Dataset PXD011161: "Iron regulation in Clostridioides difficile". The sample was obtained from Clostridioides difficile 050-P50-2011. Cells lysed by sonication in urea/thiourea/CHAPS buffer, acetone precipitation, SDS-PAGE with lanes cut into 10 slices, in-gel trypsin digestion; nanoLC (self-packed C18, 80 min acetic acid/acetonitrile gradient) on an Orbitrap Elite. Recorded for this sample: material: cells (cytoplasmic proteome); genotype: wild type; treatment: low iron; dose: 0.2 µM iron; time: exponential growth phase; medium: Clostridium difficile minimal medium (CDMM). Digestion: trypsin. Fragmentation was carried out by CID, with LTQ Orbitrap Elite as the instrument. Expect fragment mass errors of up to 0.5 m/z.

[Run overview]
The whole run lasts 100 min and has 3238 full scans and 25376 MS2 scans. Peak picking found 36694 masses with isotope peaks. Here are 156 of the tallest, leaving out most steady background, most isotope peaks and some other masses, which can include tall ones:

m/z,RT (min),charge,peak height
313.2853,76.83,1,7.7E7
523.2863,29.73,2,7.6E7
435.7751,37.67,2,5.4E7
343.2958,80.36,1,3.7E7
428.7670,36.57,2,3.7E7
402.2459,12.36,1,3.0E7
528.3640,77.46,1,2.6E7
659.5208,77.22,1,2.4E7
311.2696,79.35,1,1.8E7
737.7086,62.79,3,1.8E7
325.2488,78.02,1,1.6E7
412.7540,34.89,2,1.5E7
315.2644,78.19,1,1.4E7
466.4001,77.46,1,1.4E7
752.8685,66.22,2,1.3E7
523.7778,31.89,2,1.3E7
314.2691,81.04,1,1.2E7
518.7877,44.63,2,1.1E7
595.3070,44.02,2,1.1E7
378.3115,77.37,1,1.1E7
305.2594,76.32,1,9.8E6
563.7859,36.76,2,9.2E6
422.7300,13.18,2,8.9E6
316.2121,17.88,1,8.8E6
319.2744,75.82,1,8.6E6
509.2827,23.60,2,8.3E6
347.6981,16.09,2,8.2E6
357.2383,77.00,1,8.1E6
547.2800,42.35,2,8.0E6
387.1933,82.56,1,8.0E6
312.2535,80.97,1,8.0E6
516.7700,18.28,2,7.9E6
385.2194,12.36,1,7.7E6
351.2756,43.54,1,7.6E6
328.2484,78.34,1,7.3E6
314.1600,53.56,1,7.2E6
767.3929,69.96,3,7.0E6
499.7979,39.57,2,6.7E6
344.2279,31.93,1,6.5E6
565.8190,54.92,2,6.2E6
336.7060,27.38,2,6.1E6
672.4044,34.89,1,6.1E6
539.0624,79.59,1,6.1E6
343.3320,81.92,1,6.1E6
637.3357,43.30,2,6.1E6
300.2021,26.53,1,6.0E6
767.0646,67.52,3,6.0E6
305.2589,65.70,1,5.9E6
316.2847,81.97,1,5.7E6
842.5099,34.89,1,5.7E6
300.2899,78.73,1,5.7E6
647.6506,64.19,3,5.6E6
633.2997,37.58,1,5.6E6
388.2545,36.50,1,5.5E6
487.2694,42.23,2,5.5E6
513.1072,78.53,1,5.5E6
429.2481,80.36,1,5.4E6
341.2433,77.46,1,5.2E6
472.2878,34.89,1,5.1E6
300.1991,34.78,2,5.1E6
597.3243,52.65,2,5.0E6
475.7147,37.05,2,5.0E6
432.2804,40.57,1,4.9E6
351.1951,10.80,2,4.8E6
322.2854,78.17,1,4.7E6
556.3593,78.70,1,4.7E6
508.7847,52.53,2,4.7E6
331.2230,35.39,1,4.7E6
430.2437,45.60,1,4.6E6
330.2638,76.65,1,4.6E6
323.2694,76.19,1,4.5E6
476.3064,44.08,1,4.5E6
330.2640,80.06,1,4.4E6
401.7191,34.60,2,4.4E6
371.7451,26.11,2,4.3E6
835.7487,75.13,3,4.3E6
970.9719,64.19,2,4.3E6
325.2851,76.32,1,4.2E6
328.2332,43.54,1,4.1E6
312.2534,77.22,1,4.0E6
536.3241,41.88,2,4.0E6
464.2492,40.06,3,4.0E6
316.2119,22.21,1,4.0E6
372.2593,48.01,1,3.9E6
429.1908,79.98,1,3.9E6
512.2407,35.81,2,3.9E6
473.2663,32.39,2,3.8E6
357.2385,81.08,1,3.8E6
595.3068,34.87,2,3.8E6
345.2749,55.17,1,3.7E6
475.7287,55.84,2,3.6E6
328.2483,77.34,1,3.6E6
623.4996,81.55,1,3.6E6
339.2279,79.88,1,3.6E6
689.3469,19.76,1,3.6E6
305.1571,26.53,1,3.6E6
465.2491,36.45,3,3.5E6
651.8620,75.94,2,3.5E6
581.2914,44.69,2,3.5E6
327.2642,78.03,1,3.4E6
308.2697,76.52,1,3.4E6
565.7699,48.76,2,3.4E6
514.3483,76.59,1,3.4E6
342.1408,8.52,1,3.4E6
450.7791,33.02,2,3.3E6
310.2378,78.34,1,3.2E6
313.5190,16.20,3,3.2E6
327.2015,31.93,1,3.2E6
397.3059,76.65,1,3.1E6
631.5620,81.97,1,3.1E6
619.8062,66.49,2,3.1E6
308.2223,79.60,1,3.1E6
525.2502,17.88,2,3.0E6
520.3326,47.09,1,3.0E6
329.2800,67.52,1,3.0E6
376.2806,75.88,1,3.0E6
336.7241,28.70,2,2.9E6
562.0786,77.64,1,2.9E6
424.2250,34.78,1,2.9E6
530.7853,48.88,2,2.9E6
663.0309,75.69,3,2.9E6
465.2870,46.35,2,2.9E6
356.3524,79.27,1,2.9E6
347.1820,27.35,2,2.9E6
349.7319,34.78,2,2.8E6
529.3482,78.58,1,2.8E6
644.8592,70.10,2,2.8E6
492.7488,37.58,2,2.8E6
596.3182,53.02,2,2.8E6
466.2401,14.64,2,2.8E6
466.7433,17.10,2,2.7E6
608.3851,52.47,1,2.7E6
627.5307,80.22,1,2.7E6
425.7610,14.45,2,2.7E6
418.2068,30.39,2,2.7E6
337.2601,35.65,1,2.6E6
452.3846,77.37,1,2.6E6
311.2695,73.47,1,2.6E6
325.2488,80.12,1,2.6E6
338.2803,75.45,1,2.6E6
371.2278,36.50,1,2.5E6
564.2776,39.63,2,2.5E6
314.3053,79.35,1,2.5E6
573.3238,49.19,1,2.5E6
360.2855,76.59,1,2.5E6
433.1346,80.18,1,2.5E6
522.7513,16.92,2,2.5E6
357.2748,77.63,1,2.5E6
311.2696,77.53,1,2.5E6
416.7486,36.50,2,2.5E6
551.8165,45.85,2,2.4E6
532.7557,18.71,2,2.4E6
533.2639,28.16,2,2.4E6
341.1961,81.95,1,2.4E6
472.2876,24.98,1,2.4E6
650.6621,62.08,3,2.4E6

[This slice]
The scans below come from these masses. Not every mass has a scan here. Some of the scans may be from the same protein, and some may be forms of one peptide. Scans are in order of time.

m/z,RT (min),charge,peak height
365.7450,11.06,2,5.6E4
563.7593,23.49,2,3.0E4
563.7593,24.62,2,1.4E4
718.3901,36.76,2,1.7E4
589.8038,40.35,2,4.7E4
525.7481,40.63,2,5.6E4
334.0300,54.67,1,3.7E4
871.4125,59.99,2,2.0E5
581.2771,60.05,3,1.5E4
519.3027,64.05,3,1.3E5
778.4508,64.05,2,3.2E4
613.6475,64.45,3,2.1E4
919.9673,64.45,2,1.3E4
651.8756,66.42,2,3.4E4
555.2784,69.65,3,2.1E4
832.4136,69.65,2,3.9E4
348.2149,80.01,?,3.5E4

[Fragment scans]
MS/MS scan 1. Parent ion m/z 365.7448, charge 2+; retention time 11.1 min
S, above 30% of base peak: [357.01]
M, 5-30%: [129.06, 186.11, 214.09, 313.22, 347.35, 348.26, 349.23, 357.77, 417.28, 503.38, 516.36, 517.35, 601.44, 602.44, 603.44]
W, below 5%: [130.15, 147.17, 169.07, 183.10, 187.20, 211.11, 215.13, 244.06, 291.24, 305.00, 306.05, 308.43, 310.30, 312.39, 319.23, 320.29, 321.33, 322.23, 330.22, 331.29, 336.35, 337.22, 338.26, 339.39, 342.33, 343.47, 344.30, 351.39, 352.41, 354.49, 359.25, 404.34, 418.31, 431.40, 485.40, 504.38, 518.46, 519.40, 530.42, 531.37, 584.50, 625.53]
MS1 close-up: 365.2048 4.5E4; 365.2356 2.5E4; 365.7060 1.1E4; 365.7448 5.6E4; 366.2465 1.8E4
Peptide: KVVIGSK (confidence 0.80)
Source protein: Cd(2+)-exporting ATPase (CD630_05910, Q189D2), if the peptide is right
Assignments: 129.06 -> y1-H2O; 357.01 -> precursor-H2O(2+); 503.38 -> y5; 504.38 -> y5+i; 602.44 -> y6; 603.44 -> y6+i

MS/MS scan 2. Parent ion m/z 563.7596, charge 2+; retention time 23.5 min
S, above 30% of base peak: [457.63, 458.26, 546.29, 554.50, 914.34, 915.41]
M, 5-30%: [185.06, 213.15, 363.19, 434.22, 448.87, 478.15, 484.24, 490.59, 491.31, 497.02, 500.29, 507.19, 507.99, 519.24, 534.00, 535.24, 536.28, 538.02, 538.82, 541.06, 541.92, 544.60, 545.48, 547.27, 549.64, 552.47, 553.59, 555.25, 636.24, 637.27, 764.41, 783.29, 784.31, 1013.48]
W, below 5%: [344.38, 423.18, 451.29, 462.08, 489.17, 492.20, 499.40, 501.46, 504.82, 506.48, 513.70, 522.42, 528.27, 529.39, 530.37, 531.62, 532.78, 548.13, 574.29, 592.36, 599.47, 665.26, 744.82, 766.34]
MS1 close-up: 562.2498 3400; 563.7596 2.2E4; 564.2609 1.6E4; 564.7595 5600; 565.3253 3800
Peptide: IVMM[Oxidation]TGDSEK (confidence 0.99)
Source protein: Cd(2+)-exporting ATPase (CD630_05910, Q189D2)
Assignments: 185.06 -> a2; 213.15 -> b2; 363.19 -> y3; 448.87 -> y8-H2O(2+); 457.63 -> y8(2+); 478.15 -> y4; 491.31 -> b4; 507.19 -> y9(2+); 535.24 -> y5; 554.50 -> precursor-H2O(2+); 574.29 -> b5-H2O; 592.36 -> b5; 636.24 -> y6; 637.27 -> y6+i; 764.41 -> b7; 766.34 -> y7-NH3; 783.29 -> y7; 784.31 -> y7+i; 914.34 -> y8; 915.41 -> y8+i; 1013.48 -> y9

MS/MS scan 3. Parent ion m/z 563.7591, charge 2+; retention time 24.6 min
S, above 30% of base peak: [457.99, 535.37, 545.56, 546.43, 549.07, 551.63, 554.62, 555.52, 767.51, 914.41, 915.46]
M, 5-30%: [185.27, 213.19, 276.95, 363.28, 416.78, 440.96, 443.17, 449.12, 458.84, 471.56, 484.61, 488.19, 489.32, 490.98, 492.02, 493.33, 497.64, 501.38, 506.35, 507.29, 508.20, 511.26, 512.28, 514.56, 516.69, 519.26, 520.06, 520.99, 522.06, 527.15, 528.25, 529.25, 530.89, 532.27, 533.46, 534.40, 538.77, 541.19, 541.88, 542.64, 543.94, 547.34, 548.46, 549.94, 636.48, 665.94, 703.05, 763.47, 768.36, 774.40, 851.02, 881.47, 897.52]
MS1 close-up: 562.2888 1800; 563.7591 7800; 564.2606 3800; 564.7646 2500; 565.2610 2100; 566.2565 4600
Same precursor as scan 2. A modification may sit on another residue here, which would move the fragments between the two sites. Recurring here: that scan's b2, y3, y5, y6, y8 and y8(2+).
Peptide: IVM[Oxidation]MTGDSEK (confidence 0.90); else IVMM[Oxidation]TGDSEK (confidence 0.10)
Source protein: Cd(2+)-exporting ATPase (CD630_05910, Q189D2)
Assignments for the first candidate: 185.27 -> a2; 213.19 -> b2; 363.28 -> y3; 457.99 -> y8(2+); 535.37 -> y5; 554.62 -> precursor-H2O(2+); 636.48 -> y6; 767.51 -> y7; 768.36 -> y7+i; 914.41 -> y8; 915.46 -> y8+i

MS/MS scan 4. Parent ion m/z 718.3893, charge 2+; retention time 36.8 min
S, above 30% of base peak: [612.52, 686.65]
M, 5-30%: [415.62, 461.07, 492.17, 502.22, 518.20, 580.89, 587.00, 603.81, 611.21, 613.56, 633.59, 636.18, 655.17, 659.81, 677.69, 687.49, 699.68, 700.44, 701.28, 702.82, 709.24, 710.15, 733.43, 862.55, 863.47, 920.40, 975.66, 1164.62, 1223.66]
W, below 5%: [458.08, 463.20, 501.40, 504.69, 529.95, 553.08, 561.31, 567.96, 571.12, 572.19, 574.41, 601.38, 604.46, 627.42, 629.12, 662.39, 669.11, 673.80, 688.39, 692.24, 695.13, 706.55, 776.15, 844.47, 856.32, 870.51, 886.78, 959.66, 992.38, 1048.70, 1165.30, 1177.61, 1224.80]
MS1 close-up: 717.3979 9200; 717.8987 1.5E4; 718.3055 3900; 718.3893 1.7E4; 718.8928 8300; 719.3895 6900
Peptide: IVTM[Oxidation]IEESEKLK (confidence 0.99)
Source protein: Cd(2+)-exporting ATPase (CD630_05910, Q189D2)
Assignments: 574.41 -> b5; 604.46 -> y5; 612.52 -> y10(2+); 709.24 -> precursor-H2O(2+); 733.43 -> y6; 844.47 -> y7-H2O; 862.55 -> y7; 863.47 -> y7+i; 975.66 -> y8; 1048.70 -> b9; 1223.66 -> y10; 1224.80 -> y10+i

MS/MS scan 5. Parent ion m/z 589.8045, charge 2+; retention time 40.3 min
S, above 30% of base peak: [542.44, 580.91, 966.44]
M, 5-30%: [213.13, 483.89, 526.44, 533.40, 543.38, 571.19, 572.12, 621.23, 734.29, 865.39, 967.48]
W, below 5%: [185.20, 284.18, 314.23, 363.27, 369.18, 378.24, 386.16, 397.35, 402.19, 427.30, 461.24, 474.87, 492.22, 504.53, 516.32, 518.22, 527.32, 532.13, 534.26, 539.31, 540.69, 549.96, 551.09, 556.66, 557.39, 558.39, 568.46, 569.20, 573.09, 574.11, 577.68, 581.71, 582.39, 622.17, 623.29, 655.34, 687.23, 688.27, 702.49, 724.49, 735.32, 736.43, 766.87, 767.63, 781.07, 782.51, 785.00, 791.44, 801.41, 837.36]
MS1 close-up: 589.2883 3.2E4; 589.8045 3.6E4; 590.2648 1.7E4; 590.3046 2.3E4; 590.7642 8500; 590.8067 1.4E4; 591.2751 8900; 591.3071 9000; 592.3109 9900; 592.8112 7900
Peptide: IVTMIEESEK (confidence 0.99)
Source protein: Cd(2+)-exporting ATPase (CD630_05910, Q189D2)
Assignments: 185.20 -> a2; 213.13 -> b2; 314.23 -> b3; 483.89 -> y8(2+); 492.22 -> y4; 533.40 -> y9(2+); 558.39 -> b5; 580.91 -> precursor-H2O(2+); 621.23 -> y5; 622.17 -> y5+i; 687.23 -> b6; 734.29 -> y6; 735.32 -> y6+i; 865.39 -> y7; 966.44 -> y8; 967.48 -> y8+i

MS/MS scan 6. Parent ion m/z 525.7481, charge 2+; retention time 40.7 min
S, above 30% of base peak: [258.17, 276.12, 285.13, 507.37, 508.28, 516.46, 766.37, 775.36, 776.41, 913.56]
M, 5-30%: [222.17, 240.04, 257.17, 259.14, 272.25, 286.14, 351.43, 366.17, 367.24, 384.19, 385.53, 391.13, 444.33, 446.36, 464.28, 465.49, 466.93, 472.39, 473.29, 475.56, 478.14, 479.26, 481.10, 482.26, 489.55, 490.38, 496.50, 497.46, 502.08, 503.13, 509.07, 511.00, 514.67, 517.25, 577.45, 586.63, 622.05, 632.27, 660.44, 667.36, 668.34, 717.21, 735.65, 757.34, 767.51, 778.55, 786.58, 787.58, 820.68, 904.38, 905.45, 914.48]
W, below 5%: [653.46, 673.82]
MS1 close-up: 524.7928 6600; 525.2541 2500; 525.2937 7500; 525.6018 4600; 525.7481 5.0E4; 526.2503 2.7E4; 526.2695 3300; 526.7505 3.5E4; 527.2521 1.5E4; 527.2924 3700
Peptide: HFVFEDEK (confidence 0.99)
Source protein: Cd(2+)-exporting ATPase (CD630_05910, Q189D2)
Assignments: 257.17 -> a2; 258.17 -> y2-H2O; 276.12 -> y2; 285.13 -> b2; 366.17 -> b3-H2O; 384.19 -> b3; 391.13 -> y3; 516.46 -> precursor-H2O(2+); 660.44 -> b5; 667.36 -> y5; 668.34 -> y5+i; 757.34 -> b6-H2O; 766.37 -> y6; 767.51 -> y6+i; 775.36 -> b6; 776.41 -> b6+i; 904.38 -> b7; 905.45 -> b7+i; 913.56 -> y7; 914.48 -> y7+i

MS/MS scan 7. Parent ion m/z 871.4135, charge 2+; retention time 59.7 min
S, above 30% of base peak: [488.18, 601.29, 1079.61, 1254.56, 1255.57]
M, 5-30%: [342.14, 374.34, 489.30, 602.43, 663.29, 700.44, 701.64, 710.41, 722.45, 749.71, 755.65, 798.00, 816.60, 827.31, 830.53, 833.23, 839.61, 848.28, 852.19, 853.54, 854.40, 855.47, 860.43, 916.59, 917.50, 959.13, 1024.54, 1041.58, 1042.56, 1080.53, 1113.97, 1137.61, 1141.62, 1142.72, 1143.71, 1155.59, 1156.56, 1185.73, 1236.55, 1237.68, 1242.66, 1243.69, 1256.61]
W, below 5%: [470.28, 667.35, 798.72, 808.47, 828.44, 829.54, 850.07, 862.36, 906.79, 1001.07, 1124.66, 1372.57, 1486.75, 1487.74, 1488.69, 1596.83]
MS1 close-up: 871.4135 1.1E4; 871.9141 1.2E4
Peptide: VGVDEYYSEVLPEDK (confidence 0.99)
Source protein: Cd(2+)-exporting ATPase (CD630_05910, Q189D2)
Assignments: 374.34 -> y3-NH3; 470.28 -> y4-H2O; 488.18 -> y4; 489.30 -> y4+i; 601.29 -> y5; 602.43 -> y5+i; 663.29 -> b6; 700.44 -> y6; 808.47 -> b7-H2O; 829.54 -> y7; 916.59 -> y8; 917.50 -> y8+i; 1024.54 -> b9-H2O; 1042.56 -> b9; 1079.61 -> y9; 1080.53 -> y9+i; 1141.62 -> b10; 1142.72 -> b10+i; 1236.55 -> b11-H2O; 1237.68 -> b11-H2O+i; 1242.66 -> y10; 1243.69 -> y10+i; 1254.56 -> b11; 1255.57 -> b11+i; 1486.75 -> y12; 1487.74 -> y12+i

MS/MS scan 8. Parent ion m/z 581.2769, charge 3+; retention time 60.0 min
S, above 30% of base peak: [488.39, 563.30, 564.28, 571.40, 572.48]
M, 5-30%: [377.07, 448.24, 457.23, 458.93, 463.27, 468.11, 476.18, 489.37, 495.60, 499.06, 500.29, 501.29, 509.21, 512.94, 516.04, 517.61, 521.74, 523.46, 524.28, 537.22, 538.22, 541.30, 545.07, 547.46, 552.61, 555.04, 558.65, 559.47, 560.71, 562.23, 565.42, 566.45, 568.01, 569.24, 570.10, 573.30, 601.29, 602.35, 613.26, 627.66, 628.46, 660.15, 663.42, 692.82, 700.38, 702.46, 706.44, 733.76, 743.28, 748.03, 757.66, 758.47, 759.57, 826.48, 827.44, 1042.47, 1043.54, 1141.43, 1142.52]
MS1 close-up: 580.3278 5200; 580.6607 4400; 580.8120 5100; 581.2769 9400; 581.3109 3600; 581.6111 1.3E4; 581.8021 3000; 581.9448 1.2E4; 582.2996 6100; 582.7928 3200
Same neutral mass as scan 7, at another charge and at about the same time. The peaks in common include scan 7's b6, b9, b10, y4, y5 and y6.
Peptide: VGVDEYYSEVLPEDK (confidence 0.90)
Source protein: Cd(2+)-exporting ATPase (CD630_05910, Q189D2)
Assignments: 448.24 -> b8-H2O(2+); 457.23 -> b8(2+); 458.93 -> y8(2+); 488.39 -> y4; 489.37 -> y4+i; 512.94 -> b9-H2O(2+); 521.74 -> b9(2+); 562.23 -> b10-H2O(2+); 571.40 -> b10(2+); 601.29 -> y5; 602.35 -> y5+i; 627.66 -> b11(2+); 663.42 -> b6; 700.38 -> y6; 826.48 -> b7; 1042.47 -> b9; 1043.54 -> b9+i; 1141.43 -> b10; 1142.52 -> b10+i

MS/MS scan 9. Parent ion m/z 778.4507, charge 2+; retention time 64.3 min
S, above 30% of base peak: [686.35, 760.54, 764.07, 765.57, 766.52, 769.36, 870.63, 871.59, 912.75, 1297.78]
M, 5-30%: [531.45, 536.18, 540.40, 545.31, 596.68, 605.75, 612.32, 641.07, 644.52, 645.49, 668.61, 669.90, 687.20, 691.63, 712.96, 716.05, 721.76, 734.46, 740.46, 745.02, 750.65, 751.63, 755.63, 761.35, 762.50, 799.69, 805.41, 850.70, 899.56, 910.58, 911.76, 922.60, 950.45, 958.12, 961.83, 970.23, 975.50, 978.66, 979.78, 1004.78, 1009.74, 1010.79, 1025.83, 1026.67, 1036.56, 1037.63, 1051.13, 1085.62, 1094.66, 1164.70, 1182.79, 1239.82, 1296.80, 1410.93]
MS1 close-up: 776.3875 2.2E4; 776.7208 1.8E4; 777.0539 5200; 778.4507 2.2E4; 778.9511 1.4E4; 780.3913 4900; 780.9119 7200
Peptide: KGDTEILIPISEIK (confidence 0.90)
Source protein: Cd(2+)-exporting ATPase (CD630_05910, Q189D2)
Assignments: 531.45 -> b5; 644.52 -> b6; 645.49 -> b6+i; 668.61 -> y6-H2O; 686.35 -> y6 or y12(2+); 740.46 -> b7-NH3; 769.36 -> precursor-H2O(2+); 799.69 -> y7; 870.63 -> b8; 871.59 -> b8+i; 912.75 -> y8; 1025.83 -> y9; 1296.80 -> b12; 1410.93 -> y13-NH3

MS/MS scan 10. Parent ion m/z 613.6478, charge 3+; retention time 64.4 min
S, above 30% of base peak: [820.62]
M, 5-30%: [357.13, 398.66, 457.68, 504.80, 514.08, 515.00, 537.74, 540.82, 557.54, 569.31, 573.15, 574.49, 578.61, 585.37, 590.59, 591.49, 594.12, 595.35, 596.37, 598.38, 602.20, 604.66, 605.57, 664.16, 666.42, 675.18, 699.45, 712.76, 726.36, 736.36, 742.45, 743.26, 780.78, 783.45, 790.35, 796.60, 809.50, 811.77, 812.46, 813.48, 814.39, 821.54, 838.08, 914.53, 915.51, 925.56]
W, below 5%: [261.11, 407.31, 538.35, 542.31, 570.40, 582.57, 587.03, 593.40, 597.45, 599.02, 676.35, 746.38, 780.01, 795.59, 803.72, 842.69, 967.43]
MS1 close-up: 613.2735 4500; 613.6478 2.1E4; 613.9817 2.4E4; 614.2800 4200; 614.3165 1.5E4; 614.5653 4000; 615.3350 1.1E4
Peptide: AQPTVSDIITFQNYNK (confidence 0.99)
Source protein: Cd(2+)-exporting ATPase (CD630_05910, Q189D2)
Assignments: 261.11 -> y2; 514.08 -> b10(2+); 538.35 -> y4; 578.61 -> b11-H2O(2+); 666.42 -> y5; 699.45 -> b7; 812.46 -> b8; 820.62 -> y14(2+); 914.53 -> y7; 915.51 -> y7+i; 925.56 -> b9

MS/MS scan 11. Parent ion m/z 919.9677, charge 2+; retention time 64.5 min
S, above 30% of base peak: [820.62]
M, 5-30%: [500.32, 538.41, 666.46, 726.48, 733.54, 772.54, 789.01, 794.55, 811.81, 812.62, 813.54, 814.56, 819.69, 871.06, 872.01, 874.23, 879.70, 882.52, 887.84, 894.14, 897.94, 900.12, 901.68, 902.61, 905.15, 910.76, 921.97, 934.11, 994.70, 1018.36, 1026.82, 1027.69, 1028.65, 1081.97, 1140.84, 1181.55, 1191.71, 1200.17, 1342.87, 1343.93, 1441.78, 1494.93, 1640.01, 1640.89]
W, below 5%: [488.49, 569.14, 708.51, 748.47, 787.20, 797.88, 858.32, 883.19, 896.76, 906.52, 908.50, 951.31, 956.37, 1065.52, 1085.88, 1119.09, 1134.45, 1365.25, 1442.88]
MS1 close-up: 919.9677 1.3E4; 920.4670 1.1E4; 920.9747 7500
Same neutral mass as scan 10, at another charge and at about the same time. Recurring here: that scan's b8, y4, y5 and y14(2+).
Peptide: AQPTVSDIITFQNYNK (confidence 0.99)
Source protein: Cd(2+)-exporting ATPase (CD630_05910, Q189D2)
Assignments: 538.41 -> y4; 666.46 -> y5; 794.55 -> b8-H2O; 811.81 -> y14-H2O(2+); 812.62 -> b8; 813.54 -> y6; 814.56 -> y6+i; 820.62 -> y14(2+); 1026.82 -> b10; 1027.69 -> y8; 1028.65 -> y8+i; 1140.84 -> y9; 1342.87 -> y11; 1343.93 -> y11+i; 1640.01 -> y14; 1640.89 -> y14+i

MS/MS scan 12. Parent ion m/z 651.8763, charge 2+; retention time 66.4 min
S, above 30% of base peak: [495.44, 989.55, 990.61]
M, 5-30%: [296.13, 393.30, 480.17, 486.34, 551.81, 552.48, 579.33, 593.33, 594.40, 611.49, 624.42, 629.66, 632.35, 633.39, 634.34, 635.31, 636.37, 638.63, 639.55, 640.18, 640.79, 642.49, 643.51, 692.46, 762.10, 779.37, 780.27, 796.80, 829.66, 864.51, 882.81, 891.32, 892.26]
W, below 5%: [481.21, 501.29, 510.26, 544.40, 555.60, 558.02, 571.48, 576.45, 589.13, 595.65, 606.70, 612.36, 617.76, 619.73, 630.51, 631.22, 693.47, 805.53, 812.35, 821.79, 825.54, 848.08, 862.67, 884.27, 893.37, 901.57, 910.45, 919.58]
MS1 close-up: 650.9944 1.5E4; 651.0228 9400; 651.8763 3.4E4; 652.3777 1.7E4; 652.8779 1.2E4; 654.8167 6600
Peptide: LSIPISVLSAM[Oxidation]R (confidence 0.99)
Source protein: Cd(2+)-exporting ATPase (CD630_05910, Q189D2)
Assignments: 296.13 -> b3-H2O; 480.17 -> y4; 481.21 -> y4+i; 495.44 -> y9(2+); 551.81 -> y10(2+); 593.33 -> y5; 594.40 -> y5+i; 611.49 -> b6; 692.46 -> y6 or b7-H2O; 779.37 -> y7; 780.27 -> y7+i; 805.53 -> b8-H2O; 910.45 -> b9; 989.55 -> y9; 990.61 -> y9+i

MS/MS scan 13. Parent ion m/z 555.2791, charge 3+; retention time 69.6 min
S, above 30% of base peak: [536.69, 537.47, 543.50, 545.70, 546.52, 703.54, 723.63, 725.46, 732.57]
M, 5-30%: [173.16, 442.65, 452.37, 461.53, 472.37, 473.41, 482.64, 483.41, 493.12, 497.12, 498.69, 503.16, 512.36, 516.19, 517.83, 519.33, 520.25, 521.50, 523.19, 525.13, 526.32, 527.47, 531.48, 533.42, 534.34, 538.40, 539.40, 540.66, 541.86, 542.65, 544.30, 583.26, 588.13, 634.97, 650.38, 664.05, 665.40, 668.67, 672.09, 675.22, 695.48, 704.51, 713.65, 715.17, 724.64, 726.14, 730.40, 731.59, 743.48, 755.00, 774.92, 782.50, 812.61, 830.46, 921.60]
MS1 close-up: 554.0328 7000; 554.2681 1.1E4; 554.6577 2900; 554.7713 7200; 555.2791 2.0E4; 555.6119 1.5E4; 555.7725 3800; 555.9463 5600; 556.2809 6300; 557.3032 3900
Peptide: SIDDLAQSMSLNIEK (confidence 0.98)
Source protein: Cd(2+)-exporting ATPase (CD630_05910, Q189D2)
Assignments: 173.16 -> a2; 461.53 -> y8(2+); 503.16 -> y4; 525.13 -> b10(2+) or y9(2+); 675.22 -> y12(2+); 703.54 -> y6; 704.51 -> y6+i; 723.63 -> y13-H2O(2+); 725.46 -> b7-H2O; 732.57 -> y13(2+); 743.48 -> b7; 830.46 -> b8; 921.60 -> y8

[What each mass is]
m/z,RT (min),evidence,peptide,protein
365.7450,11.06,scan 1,KVVIGSK (uncertain),"Cd(2+)-exporting ATPase (Q189D2), if the peptide is right"
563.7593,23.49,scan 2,IVMM[Oxidation]TGDSEK,Cd(2+)-exporting ATPase (Q189D2)
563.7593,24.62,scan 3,IVM[Oxidation]MTGDSEK (site uncertain),Cd(2+)-exporting ATPase (Q189D2)
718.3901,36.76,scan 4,IVTM[Oxidation]IEESEKLK,Cd(2+)-exporting ATPase (Q189D2)
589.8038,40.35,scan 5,IVTMIEESEK,Cd(2+)-exporting ATPase (Q189D2)
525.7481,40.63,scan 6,HFVFEDEK,Cd(2+)-exporting ATPase (Q189D2)
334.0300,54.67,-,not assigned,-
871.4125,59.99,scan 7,VGVDEYYSEVLPEDK,Cd(2+)-exporting ATPase (Q189D2)
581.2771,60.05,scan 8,VGVDEYYSEVLPEDK,Cd(2+)-exporting ATPase (Q189D2)
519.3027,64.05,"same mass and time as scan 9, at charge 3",KGDTEILIPISEIK,Cd(2+)-exporting ATPase (Q189D2)
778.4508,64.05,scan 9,KGDTEILIPISEIK,Cd(2+)-exporting ATPase (Q189D2)
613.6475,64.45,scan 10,AQPTVSDIITFQNYNK,Cd(2+)-exporting ATPase (Q189D2)
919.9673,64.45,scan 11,AQPTVSDIITFQNYNK,Cd(2+)-exporting ATPase (Q189D2)
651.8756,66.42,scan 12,LSIPISVLSAM[Oxidation]R,Cd(2+)-exporting ATPase (Q189D2)
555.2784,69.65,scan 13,SIDDLAQSMSLNIEK,Cd(2+)-exporting ATPase (Q189D2)
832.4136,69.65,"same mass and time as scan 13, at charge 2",SIDDLAQSMSLNIEK,Cd(2+)-exporting ATPase (Q189D2)
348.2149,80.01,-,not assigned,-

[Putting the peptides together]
- Scans 2, 3, 4, 5, 6, 7, 8, 9, 10, 11, 12 and 13: 9 peptides of Cd(2+)-exporting ATPase (CD630_05910, Q189D2). These scans cover residues 183-197, 202-215, 288-299, 348-359, 394-409, 472-479, 537-546 and 555-569 of its 699 residues. Scan 1 may belong here too.